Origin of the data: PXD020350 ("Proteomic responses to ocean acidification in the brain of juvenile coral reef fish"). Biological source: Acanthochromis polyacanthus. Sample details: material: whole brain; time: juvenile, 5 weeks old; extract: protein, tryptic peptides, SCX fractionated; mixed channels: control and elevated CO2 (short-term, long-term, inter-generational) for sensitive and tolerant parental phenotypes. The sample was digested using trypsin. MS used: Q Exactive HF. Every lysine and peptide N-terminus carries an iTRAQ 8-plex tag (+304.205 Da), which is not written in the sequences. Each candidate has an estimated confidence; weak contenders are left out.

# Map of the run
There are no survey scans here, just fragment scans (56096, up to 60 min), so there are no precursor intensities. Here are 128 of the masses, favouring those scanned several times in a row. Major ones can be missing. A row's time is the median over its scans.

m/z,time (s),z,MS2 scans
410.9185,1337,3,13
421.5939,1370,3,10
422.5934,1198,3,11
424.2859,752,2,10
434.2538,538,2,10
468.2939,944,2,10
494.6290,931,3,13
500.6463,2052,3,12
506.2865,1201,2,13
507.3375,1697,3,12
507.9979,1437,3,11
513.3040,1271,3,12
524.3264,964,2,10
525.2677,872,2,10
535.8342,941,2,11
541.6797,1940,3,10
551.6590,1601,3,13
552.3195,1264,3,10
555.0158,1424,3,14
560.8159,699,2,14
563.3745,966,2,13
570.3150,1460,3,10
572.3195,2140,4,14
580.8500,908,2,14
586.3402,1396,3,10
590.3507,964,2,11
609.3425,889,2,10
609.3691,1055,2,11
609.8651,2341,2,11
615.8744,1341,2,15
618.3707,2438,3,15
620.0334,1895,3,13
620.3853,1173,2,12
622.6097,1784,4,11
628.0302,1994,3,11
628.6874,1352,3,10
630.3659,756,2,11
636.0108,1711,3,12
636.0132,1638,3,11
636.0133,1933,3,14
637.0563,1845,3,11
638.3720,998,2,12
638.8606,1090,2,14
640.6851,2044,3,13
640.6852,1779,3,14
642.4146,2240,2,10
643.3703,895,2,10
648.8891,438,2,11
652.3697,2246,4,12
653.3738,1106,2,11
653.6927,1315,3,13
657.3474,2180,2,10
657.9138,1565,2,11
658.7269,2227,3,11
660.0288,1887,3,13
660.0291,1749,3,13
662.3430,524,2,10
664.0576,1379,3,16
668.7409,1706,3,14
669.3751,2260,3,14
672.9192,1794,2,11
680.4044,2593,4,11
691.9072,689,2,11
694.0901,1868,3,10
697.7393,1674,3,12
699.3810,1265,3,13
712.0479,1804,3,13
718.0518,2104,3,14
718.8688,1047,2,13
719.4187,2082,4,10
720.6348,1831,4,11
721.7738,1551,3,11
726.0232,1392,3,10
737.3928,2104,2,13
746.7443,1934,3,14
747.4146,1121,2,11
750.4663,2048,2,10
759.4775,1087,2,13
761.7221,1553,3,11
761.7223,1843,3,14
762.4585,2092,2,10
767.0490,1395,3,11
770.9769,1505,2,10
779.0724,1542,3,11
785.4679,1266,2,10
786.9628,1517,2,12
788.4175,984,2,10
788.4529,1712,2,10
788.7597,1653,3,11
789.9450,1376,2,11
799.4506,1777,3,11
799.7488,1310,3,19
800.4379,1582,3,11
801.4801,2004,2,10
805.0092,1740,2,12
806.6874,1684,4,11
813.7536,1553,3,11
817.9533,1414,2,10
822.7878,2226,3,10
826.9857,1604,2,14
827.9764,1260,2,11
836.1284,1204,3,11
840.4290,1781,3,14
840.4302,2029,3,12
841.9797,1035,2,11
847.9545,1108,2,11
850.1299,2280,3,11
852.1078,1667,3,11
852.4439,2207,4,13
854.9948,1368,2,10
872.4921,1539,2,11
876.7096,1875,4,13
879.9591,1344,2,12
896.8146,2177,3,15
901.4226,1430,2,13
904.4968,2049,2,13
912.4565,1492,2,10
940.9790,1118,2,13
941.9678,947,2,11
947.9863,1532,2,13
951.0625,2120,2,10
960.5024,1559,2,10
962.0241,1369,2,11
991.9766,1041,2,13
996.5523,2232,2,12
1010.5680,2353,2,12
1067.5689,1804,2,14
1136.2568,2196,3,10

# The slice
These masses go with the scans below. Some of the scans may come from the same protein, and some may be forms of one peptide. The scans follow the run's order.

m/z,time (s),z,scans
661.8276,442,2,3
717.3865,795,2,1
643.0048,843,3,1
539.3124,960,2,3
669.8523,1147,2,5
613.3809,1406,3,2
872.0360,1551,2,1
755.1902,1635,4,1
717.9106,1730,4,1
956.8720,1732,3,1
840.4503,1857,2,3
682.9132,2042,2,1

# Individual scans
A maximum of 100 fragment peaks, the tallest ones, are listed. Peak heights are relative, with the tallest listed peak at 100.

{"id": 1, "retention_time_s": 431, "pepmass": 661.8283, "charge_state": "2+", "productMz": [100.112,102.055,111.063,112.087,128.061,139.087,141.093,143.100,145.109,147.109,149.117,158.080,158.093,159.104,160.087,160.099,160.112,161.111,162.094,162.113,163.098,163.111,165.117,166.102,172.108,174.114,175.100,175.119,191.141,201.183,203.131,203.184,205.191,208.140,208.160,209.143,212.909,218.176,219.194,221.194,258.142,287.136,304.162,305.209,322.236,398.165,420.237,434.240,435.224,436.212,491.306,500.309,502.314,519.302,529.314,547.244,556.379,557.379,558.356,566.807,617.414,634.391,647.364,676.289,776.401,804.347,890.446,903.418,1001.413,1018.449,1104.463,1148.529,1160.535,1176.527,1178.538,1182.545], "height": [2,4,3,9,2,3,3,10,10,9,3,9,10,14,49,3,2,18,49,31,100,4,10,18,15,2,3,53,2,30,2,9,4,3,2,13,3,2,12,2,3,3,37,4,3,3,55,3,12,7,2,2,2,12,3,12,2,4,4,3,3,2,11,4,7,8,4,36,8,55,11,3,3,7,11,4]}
Identified fragments:
  175.119 y(1) +R
  304.162 y(2) +E
  547.244 y(4) +NE
  676.289 y(5) +E
  804.347 y(6) +Q
  903.418 y(7) +V
  420.237 b(1) +D
  519.302 b(2) +V
  647.364 b(3) +Q
  776.401 b(4) +E
  890.446 b(5) +N
  1148.529 b(7) +EE
  158.093 y(1)-17
  287.136 y(2)-17
  491.306 a(2)
  102.055 imm(E)
  112.087 imm(R-17)
  305.209 tag ion
ID: DVQENEER
How sure: confident, 99%
From: Si:ch211-107o10.3 (A0A3Q1FR38)

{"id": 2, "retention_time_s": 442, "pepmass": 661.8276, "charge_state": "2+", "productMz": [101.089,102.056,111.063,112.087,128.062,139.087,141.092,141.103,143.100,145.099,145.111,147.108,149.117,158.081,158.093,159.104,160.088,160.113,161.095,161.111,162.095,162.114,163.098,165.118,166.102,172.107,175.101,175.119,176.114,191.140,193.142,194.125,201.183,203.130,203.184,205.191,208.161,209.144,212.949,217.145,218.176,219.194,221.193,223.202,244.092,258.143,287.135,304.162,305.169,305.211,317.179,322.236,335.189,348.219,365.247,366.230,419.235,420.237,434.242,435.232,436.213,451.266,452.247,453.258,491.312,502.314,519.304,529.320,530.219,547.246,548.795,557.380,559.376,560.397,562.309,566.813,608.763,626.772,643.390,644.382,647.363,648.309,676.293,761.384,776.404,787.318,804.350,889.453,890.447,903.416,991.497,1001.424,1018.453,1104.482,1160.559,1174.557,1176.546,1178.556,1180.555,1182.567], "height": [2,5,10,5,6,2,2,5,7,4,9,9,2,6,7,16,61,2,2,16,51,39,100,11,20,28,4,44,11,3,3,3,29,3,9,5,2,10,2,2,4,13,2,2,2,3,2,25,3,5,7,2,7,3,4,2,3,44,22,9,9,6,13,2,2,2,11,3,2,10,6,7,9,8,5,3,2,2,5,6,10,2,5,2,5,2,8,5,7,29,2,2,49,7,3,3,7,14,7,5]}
The same precursor as scan 1 and at about the same time. The peaks in common include that scan's b(4), b(5), y(1), y(2), y(4), y(5), y(6) and y(7).
Identified fragments:
  175.119 y(1) +R
  304.162 y(2) +E
  547.246 y(4) +NE
  676.293 y(5) +E
  804.350 y(6) +Q
  903.416 y(7) +V
  420.237 b(1) +D
  519.304 b(2) +V
  647.363 b(3) +Q
  776.404 b(4) +E
  890.447 b(5) +N
  158.093 y(1)-17
  287.135 y(2)-17
  530.219 y(4)-17
  787.318 y(6)-17
  491.312 a(2)
  102.056 imm(E)
  112.087 imm(R-17)
  305.211 tag ion
ID: DVQENEER
How sure: confident, 99%
From: Si:ch211-107o10.3 (A0A3Q1FR38)

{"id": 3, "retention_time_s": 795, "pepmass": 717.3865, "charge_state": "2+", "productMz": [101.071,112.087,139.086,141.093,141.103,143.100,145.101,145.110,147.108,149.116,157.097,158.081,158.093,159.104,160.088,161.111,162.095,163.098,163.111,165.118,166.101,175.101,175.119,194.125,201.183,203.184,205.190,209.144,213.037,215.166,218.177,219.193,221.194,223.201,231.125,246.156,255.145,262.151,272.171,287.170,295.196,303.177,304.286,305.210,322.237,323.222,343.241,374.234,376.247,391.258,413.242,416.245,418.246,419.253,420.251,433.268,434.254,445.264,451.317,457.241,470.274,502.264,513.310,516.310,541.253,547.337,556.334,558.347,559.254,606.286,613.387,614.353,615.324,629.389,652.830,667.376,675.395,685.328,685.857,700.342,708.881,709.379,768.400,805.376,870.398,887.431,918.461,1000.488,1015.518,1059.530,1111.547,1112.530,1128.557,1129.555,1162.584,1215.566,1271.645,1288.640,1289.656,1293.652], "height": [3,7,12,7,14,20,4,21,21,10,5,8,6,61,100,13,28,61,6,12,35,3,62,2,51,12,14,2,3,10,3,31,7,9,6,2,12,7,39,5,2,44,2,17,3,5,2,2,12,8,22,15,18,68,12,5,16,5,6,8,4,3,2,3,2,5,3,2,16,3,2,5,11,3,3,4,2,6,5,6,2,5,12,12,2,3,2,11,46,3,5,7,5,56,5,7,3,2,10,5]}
Identified fragments:
  175.119 y(1) +R
  246.156 y(2) +A
  303.177 y(3) +G
  606.286 y(6) +STD
  805.376 y(8) +AQ
  918.461 y(9) +I
  1015.518 y(10) +P
  419.253 b(1) +N
  516.310 b(2) +P
  629.389 b(3) +I
  158.093 y(1)-17
  391.258 a(1)
  708.881 prec-17^2+
  101.071 imm(Q)
  112.087 imm(R-17)
  305.210 tag ion
ID: NPIAQSTDGAR
How sure: confident, 99%
From: F-box/SPRY domain-containing protein 1 (A0A3Q1GKB9)

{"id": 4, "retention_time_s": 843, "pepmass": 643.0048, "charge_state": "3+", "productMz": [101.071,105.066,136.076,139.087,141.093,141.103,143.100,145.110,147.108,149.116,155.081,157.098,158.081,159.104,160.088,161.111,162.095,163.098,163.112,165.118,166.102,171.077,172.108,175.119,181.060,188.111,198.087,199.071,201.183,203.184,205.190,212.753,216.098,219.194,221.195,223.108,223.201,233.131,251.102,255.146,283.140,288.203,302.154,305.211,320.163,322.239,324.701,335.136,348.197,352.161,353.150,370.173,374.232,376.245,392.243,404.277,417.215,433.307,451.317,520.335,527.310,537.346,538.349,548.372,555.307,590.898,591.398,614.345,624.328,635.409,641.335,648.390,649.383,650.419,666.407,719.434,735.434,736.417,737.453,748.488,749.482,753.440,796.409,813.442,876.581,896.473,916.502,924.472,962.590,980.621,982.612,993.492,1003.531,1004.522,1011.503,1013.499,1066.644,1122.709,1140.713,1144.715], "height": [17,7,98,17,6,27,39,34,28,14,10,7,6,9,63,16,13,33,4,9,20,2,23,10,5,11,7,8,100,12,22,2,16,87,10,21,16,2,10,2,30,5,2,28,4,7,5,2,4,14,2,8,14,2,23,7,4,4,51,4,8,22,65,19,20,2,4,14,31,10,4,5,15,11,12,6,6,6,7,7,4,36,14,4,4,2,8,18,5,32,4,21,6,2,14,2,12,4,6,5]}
Identified fragments:
  451.317 y(1) +K
  538.349 y(2) +S
  666.407 y(3) +Q
  753.440 y(4) +S
  916.502 y(5) +Y
  1003.531 y(6) +S
  392.243 b(1) +S
  555.307 b(2) +Y
  796.409 b(5) +SPG
  924.472 b(6) +Q
  1011.503 b(7) +S
  433.307 y(1)-18
  520.335 y(2)-18
  648.390 y(3)-18
  649.383 y(3)-17
  324.701 y(3)-18^2+
  735.434 y(4)-18
  736.417 y(4)-17
  624.328 b(3)-18
  993.492 b(7)-18
  527.310 a(2)
  614.345 a(3)
  896.473 a(6)
  283.140 int PGQ
  370.173 int SPGQ
  101.071 imm(Q)
  136.076 imm(Y)
  305.211 tag ion
ID: SYSPGQSYSQSK
How sure: confident, 99%
From: a variant or close relative of Si:ch211-107o10.3 (A0A3Q1FR38)

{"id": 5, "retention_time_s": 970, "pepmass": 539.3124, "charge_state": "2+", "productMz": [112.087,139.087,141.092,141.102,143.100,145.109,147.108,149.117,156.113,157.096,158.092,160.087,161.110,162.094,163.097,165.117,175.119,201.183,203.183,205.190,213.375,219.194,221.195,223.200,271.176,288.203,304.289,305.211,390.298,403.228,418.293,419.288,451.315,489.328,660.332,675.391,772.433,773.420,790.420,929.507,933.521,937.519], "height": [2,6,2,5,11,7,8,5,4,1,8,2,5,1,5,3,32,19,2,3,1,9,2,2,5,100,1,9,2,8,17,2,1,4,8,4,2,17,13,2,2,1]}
Identified fragments:
  175.119 y(1) +R
  288.203 y(2) +I
  403.228 y(3) +D
  660.332 y(6) +AAD
  418.293 b(1) +I
  489.328 b(2) +A
  675.391 b(4) +AD
  790.420 b(5) +D
  158.092 y(1)-17
  271.176 y(2)-17
  390.298 a(1)
  112.087 imm(R-17)
  305.211 tag ion
ID: IAADDIR
How sure: likely, 70%
Other possibilities: other (unlikely, 30%)
From: Si:ch211-107o10.3 (A0A3Q1FR38), if the peptide is right

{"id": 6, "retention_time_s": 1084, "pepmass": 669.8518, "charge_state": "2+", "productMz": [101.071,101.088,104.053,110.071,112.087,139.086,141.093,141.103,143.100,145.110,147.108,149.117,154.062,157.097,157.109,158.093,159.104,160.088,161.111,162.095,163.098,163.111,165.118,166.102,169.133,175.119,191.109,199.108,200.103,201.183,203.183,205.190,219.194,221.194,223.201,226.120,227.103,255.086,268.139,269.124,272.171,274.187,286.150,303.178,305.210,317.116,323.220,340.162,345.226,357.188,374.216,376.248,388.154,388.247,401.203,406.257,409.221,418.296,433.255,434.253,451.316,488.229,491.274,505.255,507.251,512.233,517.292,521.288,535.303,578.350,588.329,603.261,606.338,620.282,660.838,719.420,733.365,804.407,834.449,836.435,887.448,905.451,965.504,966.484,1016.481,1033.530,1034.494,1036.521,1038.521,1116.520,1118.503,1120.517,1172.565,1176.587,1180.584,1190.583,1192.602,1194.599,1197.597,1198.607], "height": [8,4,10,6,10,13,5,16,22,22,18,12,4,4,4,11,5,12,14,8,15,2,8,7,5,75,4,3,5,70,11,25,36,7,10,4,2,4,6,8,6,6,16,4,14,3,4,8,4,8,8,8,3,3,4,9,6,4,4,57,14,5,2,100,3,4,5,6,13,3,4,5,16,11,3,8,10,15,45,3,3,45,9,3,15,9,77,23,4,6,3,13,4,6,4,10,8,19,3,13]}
Identified fragments:
  175.119 y(1) +R
  303.178 y(2) +Q
  374.216 y(3) +A
  505.255 y(4) +M
  620.282 y(5) +D
  733.365 y(6) +L
  804.407 y(7) +A
  905.451 y(8) +T
  434.253 b(1) +E
  535.303 b(2) +T
  606.338 b(3) +A
  719.420 b(4) +L
  834.449 b(5) +D
  965.504 b(6) +M
  1036.521 b(7) +A
  157.109 y(1)-18
  158.093 y(1)-17
  286.150 y(2)-17
  357.188 y(3)-17
  488.229 y(4)-17
  603.261 y(5)-17
  887.448 y(8)-18
  517.292 b(2)-18
  588.329 b(3)-18
  406.257 a(1)
  578.350 a(3)
  660.838 prec-18^2+
  200.103 int AQ
  401.203 int TALD
  101.071 imm(Q)
  104.053 imm(M)
  112.087 imm(R-17)
  305.210 tag ion
ID: ETALDMAQR
How sure: confident, 99%
From: Si:ch211-107o10.3 (A0A3Q1FR38)

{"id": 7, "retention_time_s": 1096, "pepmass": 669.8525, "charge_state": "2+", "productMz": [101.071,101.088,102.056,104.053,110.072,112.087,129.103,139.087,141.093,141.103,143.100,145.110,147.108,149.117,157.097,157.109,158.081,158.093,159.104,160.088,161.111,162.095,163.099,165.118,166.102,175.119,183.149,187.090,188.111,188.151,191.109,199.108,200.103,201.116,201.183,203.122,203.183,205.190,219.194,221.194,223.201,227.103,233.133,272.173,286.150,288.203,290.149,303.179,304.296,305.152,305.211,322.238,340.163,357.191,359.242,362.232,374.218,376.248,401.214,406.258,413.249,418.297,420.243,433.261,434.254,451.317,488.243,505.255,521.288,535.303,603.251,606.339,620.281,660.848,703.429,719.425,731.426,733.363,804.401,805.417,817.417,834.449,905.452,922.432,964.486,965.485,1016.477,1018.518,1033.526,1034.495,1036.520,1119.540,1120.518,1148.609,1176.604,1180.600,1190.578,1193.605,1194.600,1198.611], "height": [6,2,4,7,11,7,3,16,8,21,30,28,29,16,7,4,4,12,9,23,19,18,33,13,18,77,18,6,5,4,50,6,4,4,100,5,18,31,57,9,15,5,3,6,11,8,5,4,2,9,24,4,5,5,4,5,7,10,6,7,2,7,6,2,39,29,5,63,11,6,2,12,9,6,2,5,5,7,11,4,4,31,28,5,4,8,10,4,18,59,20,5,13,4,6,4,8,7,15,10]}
The same precursor as scan 6 and at about the same time. Shared peaks include scan 6's y(1), y(2), y(3), y(4), y(5), y(6), y(7) and y(8).
Identified fragments:
  175.119 y(1) +R
  303.179 y(2) +Q
  374.218 y(3) +A
  505.255 y(4) +M
  620.281 y(5) +D
  733.363 y(6) +L
  804.401 y(7) +A
  905.452 y(8) +T
  434.254 b(1) +E
  535.303 b(2) +T
  606.339 b(3) +A
  719.425 b(4) +L
  834.449 b(5) +D
  965.485 b(6) +M
  1036.520 b(7) +A
  157.109 y(1)-18
  158.093 y(1)-17
  286.150 y(2)-17
  357.191 y(3)-17
  603.251 y(5)-17
  1018.518 b(7)-18
  406.258 a(1)
  660.848 prec-18^2+
  101.071 imm(Q)
  102.056 imm(E)
  104.053 imm(M)
  112.087 imm(R-17)
  305.211 tag ion
ID: ETALDMAQR
How sure: confident, 99%
From: Si:ch211-107o10.3 (A0A3Q1FR38)

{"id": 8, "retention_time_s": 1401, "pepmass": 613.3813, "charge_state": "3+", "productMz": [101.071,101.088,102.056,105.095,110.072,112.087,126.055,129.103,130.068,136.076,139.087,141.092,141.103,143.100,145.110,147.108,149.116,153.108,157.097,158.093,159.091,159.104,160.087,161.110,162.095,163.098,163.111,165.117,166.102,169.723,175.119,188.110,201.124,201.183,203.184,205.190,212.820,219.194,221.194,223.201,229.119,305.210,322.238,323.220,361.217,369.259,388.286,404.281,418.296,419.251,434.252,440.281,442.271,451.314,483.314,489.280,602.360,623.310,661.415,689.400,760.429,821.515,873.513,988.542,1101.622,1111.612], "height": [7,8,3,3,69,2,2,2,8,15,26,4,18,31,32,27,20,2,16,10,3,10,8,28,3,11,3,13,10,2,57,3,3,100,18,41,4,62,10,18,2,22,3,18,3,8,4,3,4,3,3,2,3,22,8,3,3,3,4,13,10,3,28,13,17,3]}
Identified fragments:
  175.119 y(1) +R
  361.217 y(3) +SV
  489.280 y(4) +Q
  602.360 y(5) +L
  760.429 y(7) +AS
  873.513 y(8) +L
  988.542 y(9) +D
  1101.622 y(10) +L
  369.259 b(1)^2+ +K
  483.314 b(3)^2+ +LD
  158.093 y(1)-17
  101.071 imm(Q)
  112.087 imm(R-17)
  305.210 tag ion
ID: KLDLASLQSVR
How sure: confident, 99%
From: Si:ch211-107o10.3 (A0A3Q1FR38)

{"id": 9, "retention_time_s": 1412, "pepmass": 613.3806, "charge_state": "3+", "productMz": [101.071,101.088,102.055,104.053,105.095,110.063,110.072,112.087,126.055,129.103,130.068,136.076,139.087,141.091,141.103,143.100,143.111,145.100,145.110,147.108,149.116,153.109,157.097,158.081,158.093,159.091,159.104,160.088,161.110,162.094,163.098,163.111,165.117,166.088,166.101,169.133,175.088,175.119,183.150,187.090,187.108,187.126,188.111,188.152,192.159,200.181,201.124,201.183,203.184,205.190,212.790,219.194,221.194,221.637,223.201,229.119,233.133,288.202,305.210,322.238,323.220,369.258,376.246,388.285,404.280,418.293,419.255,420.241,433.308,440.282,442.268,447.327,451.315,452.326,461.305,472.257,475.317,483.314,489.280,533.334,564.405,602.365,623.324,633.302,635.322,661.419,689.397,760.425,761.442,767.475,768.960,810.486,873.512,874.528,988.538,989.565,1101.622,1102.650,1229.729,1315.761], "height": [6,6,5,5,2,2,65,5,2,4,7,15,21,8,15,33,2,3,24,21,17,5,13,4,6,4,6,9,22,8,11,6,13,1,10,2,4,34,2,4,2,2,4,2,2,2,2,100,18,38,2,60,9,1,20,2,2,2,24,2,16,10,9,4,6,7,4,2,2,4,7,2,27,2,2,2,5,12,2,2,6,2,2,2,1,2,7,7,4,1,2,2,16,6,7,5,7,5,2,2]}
Same precursor as scan 8 and at about the same time. Recurring here: scan 8's b(3)^2+, y(1), y(4), y(5), y(7), y(8), y(9) and y(10).
Identified fragments:
  175.119 y(1) +R
  489.280 y(4) +QSV
  602.365 y(5) +L
  689.397 y(6) +S
  760.425 y(7) +A
  873.512 y(8) +L
  988.538 y(9) +D
  1101.622 y(10) +L
  369.258 b(1)^2+ +K
  483.314 b(3)^2+ +LD
  158.093 y(1)-17
  472.257 y(4)-17
  101.071 imm(Q)
  112.087 imm(R-17)
  305.210 tag ion
ID: KLDLASLQSVR
How sure: probable, 90%
From: Si:ch211-107o10.3 (A0A3Q1FR38)

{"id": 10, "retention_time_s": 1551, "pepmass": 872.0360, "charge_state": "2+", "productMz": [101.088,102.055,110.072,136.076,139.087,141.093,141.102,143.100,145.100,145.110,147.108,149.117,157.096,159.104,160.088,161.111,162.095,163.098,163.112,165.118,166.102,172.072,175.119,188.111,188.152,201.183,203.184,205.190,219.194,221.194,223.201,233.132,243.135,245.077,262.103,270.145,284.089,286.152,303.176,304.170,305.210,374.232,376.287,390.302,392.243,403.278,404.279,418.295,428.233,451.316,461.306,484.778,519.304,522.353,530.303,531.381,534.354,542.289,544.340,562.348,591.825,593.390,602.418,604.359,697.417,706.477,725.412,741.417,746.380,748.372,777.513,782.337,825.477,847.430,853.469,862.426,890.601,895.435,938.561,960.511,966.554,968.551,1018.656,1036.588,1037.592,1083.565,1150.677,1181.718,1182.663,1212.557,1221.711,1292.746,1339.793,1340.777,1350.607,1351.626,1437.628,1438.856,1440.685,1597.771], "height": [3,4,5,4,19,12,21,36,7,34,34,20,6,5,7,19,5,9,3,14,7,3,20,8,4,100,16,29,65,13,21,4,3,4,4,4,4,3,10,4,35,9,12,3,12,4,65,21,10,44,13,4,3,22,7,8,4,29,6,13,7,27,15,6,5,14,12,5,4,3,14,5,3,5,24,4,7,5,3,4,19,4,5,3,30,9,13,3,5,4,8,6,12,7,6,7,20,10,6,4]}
Identified fragments:
  451.316 y(1) +K
  522.353 y(2) +A
  593.390 y(3) +A
  706.477 y(4) +I
  777.513 y(5) +A
  890.601 y(6) +L
  1018.656 y(7) +Q
  1181.718 y(8) +Y
  1339.793 y(10) +GT
  404.279 b(1) +V
  461.306 b(2) +G
  562.348 b(3) +T
  725.412 b(4) +Y
  853.469 b(5) +Q
  966.554 b(6) +L
  1037.592 b(7) +A
  1150.677 b(8) +I
  1221.711 b(9) +A
  1292.746 b(10) +A
  544.340 b(3)-18
  376.287 a(1)
  534.354 a(3)
  697.417 a(4)
  825.477 a(5)
  938.561 a(6)
  136.076 imm(Y)
  305.210 tag ion
ID: VGTYQLAIAAK
How sure: confident, 99%
From: Methylthioribose-1-phosphate isomerase (MRI1, A0A3Q1EUH1)

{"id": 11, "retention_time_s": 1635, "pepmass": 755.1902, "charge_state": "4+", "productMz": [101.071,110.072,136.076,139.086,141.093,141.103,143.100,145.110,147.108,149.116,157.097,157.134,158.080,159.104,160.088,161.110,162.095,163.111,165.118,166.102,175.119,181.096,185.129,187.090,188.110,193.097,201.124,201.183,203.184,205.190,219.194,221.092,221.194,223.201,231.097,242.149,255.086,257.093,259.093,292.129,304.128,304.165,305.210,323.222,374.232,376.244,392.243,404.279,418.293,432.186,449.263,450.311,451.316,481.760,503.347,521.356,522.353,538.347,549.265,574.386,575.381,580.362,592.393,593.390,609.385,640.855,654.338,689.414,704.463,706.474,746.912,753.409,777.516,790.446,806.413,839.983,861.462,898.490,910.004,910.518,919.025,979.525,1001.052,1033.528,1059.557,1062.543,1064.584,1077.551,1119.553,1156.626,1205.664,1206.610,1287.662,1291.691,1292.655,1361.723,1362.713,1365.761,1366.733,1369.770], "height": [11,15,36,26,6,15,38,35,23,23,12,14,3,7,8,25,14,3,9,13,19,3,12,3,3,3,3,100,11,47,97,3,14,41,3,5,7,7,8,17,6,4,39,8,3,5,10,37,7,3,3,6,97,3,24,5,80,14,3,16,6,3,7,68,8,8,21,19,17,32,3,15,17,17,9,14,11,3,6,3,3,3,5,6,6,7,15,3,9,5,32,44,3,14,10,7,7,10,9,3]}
Compared with scan 10, this peptide measures about 1274.67 Da heavier. The peaks in common include that scan's b(1), y(1), y(2), y(3), y(4) and y(5).
Identified fragments:
  451.316 y(1) +K
  522.353 y(2) +A
  593.390 y(3) +A
  706.474 y(4) +I
  777.516 y(5) +A
  404.279 b(1) +V
  503.347 b(2) +V
  574.386 b(3) +A
  689.414 b(4) +N[Deamidated]
  861.462 b(6) +GD
  1033.528 b(8) +TA
  790.446 b(10)^2+ +NK
  839.983 b(11)^2+ +V
  919.025 b(13)^2+ +GT
  1064.584 b(15)^2+ +YQ
  1156.626 b(17)^2+ +LA
  575.381 y(3)-18
  910.004 b(13)-18^2+
  101.071 imm(Q)
  136.076 imm(Y)
  305.210 tag ion
ID: VVAN[Deamidated]GDTANKVGTYQLAIAAK
How sure: confident, 99%
From: Methylthioribose-1-phosphate isomerase (MRI1, A0A3Q1EUH1)

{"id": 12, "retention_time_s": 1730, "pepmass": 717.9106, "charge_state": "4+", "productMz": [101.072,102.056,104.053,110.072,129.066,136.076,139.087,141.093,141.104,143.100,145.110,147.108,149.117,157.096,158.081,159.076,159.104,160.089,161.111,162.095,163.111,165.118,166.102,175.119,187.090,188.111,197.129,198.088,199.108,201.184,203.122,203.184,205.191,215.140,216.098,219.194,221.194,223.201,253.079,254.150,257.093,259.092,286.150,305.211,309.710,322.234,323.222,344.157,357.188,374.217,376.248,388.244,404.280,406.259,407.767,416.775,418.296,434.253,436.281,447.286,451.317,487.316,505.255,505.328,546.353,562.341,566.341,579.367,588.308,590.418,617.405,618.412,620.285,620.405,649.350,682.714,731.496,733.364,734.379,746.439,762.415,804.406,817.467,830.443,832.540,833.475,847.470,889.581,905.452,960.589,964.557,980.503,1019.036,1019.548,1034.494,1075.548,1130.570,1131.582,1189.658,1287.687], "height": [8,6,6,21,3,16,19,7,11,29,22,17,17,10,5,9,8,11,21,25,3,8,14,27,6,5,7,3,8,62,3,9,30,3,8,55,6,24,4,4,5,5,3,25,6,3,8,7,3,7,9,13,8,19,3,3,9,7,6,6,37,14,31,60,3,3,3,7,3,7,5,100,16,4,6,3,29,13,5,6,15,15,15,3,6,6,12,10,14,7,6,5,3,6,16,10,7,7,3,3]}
Relative to scan 7, this peptide measures about 1529.92 Da heavier. Shared peaks include scan 7's y(1), y(3), y(4), y(5), y(6), y(7) and y(8).
Identified fragments:
  175.119 y(1) +R
  374.217 y(3) +AQ
  505.255 y(4) +M
  620.285 y(5) +D
  733.364 y(6) +L
  804.406 y(7) +A
  905.452 y(8) +T
  1034.494 y(9) +E
  762.415 y(11)^2+ +GK
  847.470 y(13)^2+ +GI
  1019.036 y(17)^2+
  406.259 b(1) +T
  505.328 b(2) +V
  618.412 b(3) +L
  731.496 b(4) +I
  832.540 b(5) +T
  889.581 b(6) +G
  960.589 b(7) +A
  286.150 y(2)-17
  357.188 y(3)-17
  487.316 b(2)-18
  590.418 a(3)
  344.157 int TGAN
  101.072 imm(Q)
  102.056 imm(E)
  104.053 imm(M)
  305.211 tag ion
ID: TVLITGANTGIGKETALDMAQR
How sure: probable, 90%
From: Si:ch211-107o10.3 (A0A3Q1FR38)

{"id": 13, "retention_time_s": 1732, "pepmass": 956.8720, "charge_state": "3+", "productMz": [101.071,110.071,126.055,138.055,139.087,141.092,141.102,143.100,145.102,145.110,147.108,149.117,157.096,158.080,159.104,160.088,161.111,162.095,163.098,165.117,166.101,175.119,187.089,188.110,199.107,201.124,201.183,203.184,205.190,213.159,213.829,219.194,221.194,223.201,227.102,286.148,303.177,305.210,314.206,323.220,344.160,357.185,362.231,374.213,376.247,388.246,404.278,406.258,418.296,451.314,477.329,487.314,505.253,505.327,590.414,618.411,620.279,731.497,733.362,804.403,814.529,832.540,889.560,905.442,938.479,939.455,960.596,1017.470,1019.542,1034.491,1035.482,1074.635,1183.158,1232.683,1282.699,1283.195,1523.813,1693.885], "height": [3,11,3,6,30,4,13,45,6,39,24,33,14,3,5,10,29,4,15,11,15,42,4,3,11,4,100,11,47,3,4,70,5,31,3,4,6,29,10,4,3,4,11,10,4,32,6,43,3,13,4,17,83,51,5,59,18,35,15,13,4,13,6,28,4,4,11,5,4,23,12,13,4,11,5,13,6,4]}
Same neutral mass as scan 12, in a different charge state and at about the same time. Recurring here: scan 12's y(1), y(3), y(4), y(5), y(6), y(7), y(8) and y(9).
Identified fragments:
  175.119 y(1) +R
  303.177 y(2) +Q
  374.213 y(3) +A
  505.253 y(4) +M
  620.279 y(5) +D
  733.362 y(6) +L
  804.403 y(7) +A
  905.442 y(8) +T
  1034.491 y(9) +E
  1523.813 y(11) +GK
  406.258 b(1) +T
  505.327 b(2) +V
  618.411 b(3) +L
  731.497 b(4) +I
  832.540 b(5) +T
  889.560 b(6) +G
  960.596 b(7) +A
  1074.635 b(8) +N
  286.148 y(2)-17
  357.185 y(3)-17
  1017.470 y(9)-17
  487.314 b(2)-18
  814.529 b(5)-18
  477.329 a(2)
  590.414 a(3)
  101.071 imm(Q)
  305.210 tag ion
ID: TVLITGANTGIGKETALDMAQR
How sure: confident, 99%
From: Si:ch211-107o10.3 (A0A3Q1FR38)

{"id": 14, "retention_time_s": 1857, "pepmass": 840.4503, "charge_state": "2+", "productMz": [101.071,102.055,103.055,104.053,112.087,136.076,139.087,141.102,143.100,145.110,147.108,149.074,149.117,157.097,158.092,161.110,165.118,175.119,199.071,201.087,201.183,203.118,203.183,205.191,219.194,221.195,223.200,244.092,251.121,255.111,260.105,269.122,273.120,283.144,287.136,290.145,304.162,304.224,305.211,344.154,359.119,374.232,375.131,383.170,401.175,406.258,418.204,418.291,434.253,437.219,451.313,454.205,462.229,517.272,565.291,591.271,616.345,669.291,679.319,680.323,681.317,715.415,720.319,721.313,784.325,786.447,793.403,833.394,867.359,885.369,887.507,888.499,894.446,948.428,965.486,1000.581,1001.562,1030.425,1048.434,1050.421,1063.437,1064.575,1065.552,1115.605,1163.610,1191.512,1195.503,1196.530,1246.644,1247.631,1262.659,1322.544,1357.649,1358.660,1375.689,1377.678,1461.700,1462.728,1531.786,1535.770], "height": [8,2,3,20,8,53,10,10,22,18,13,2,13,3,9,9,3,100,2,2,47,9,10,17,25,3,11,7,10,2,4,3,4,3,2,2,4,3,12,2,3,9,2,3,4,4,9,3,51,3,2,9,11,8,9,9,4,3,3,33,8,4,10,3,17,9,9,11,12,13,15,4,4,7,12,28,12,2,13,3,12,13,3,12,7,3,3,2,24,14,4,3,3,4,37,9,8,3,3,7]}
Identified fragments:
  175.119 y(1) +R
  290.145 y(2) +D
  418.204 y(4) +GA
  517.272 y(5) +V
  616.345 y(6) +V
  715.415 y(7) +V
  786.447 y(8) +A
  887.507 y(9) +T
  1000.581 y(10) +I
  1115.605 y(11) +D
  1246.644 y(12) +M
  434.253 b(1) +E
  565.291 b(2) +M
  680.323 b(3) +D
  793.403 b(4) +I
  894.446 b(5) +T
  965.486 b(6) +A
  1064.575 b(7) +V
  1163.610 b(8) +V
  158.092 y(1)-17
  273.120 y(2)-17
  344.154 y(3)-17
  401.175 y(4)-17
  406.258 a(1)
  244.092 int GAD
  102.055 imm(E)
  104.053 imm(M)
  112.087 imm(R-17)
  305.211 tag ion
ID: EMDITAVVVGADR
How sure: confident, 99%
From: Methylthioribose-1-phosphate isomerase (MRI1, A0A3Q1EUH1)

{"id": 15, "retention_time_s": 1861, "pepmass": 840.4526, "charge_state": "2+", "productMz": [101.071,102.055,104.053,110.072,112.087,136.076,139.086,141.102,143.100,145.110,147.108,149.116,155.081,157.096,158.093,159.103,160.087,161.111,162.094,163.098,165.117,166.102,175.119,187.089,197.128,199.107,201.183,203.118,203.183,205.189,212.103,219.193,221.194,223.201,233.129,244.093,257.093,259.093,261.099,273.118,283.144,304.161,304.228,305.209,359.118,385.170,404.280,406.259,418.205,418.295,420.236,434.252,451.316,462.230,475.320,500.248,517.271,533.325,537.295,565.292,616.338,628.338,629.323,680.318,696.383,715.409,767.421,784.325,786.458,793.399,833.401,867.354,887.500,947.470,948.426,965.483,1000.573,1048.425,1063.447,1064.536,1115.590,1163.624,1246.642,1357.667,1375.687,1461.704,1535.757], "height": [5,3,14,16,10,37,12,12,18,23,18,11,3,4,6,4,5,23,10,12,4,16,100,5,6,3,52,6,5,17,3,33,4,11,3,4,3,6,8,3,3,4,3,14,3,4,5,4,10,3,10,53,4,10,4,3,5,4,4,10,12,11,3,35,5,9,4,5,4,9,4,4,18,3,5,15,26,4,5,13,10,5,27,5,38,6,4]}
Same precursor as scan 14 and at about the same time. Shared peaks include scan 14's y(5), y(6), y(7), y(8), y(9), y(10), y(11) and y(12).
Identified fragments:
  175.119 y(1) +R
  418.205 y(4) +GAD
  517.271 y(5) +V
  616.338 y(6) +V
  715.409 y(7) +V
  786.458 y(8) +A
  887.500 y(9) +T
  1000.573 y(10) +I
  1115.590 y(11) +D
  1246.642 y(12) +M
  434.252 b(1) +E
  565.292 b(2) +M
  680.318 b(3) +D
  793.399 b(4) +I
  965.483 b(6) +TA
  1064.536 b(7) +V
  1163.624 b(8) +V
  158.093 y(1)-17
  273.118 y(2)-17
  500.248 y(5)-17
  947.470 b(6)-18
  406.259 a(1)
  537.295 a(2)
  244.093 int GAD
  102.055 imm(E)
  104.053 imm(M)
  112.087 imm(R-17)
  305.209 tag ion
ID: EMDITAVVVGADR
How sure: confident, 99%
From: Methylthioribose-1-phosphate isomerase (MRI1, A0A3Q1EUH1)

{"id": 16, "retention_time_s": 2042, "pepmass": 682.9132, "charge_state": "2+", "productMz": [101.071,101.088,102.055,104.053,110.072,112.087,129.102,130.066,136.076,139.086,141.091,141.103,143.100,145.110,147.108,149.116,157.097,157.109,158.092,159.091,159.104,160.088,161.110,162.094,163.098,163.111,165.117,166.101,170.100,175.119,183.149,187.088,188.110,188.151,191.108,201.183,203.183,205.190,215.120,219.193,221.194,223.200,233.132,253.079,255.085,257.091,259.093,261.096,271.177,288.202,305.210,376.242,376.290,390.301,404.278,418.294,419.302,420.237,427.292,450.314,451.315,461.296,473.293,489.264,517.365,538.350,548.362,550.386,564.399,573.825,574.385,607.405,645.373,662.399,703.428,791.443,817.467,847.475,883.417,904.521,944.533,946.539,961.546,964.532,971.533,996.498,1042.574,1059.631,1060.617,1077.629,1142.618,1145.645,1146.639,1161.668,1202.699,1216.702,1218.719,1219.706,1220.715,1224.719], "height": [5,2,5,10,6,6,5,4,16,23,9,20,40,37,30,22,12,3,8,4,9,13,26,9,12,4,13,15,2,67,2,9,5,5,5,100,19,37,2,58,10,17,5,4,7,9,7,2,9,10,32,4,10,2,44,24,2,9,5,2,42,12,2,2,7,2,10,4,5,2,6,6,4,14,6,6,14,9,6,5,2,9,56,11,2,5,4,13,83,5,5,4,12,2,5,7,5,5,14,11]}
Identified fragments:
  175.119 y(1) +R
  288.202 y(2) +L
  548.362 y(4) +FL
  662.399 y(5) +N
  791.443 y(6) +E
  904.521 y(7) +L
  961.546 y(8) +G
  404.278 b(1) +V
  461.296 b(2) +G
  574.385 b(3) +L
  703.428 b(4) +E
  817.467 b(5) +N
  964.532 b(6) +F
  1077.629 b(7) +L
  157.109 y(1)-18
  158.092 y(1)-17
  271.177 y(2)-17
  645.373 y(5)-17
  944.533 y(8)-17
  946.539 b(6)-18
  1059.631 b(7)-18
  1060.617 b(7)-17
  376.290 a(1)
  102.055 imm(E)
  112.087 imm(R-17)
  305.210 tag ion
ID: VGLENFLLR
How sure: confident, 99%
From: Sorting nexin 4 (A0A3Q1F7D1)

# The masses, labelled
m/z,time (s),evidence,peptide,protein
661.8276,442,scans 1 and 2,DVQENEER,Si:ch211-107o10.3 (A0A3Q1FR38)
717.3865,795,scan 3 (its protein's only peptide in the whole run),NPIAQSTDGAR,F-box/SPRY domain-containing protein 1 (A0A3Q1GKB9) (rests on one peptide)
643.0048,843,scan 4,SYSPGQSYSQSK,a variant or close relative of Si:ch211-107o10.3 (A0A3Q1FR38)
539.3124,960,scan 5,IAADDIR (uncertain),"Si:ch211-107o10.3 (A0A3Q1FR38), if the peptide is right"
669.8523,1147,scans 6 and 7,ETALDMAQR,Si:ch211-107o10.3 (A0A3Q1FR38)
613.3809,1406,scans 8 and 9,KLDLASLQSVR,Si:ch211-107o10.3 (A0A3Q1FR38)
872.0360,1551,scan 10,VGTYQLAIAAK,MRI1
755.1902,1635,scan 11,VVAN[Deamidated]GDTANKVGTYQLAIAAK,MRI1
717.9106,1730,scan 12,TVLITGANTGIGKETALDMAQR,Si:ch211-107o10.3 (A0A3Q1FR38)
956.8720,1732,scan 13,TVLITGANTGIGKETALDMAQR,Si:ch211-107o10.3 (A0A3Q1FR38)
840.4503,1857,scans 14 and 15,EMDITAVVVGADR,MRI1
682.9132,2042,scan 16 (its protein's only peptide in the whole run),VGLENFLLR,Sorting nexin 4 (A0A3Q1F7D1) (rests on one peptide)

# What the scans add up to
- Scans 1, 2, 4, 6, 7, 8, 9, 12 and 13: 5 peptides of Si:ch211-107o10.3 (A0A3Q1FR38) or of its close relatives. Scan 5 may belong here too.
- Scans 10, 11, 14 and 15: 3 peptides of Methylthioribose-1-phosphate isomerase (MRI1, A0A3Q1EUH1). These scans cover residues 230-263 of its 353 residues.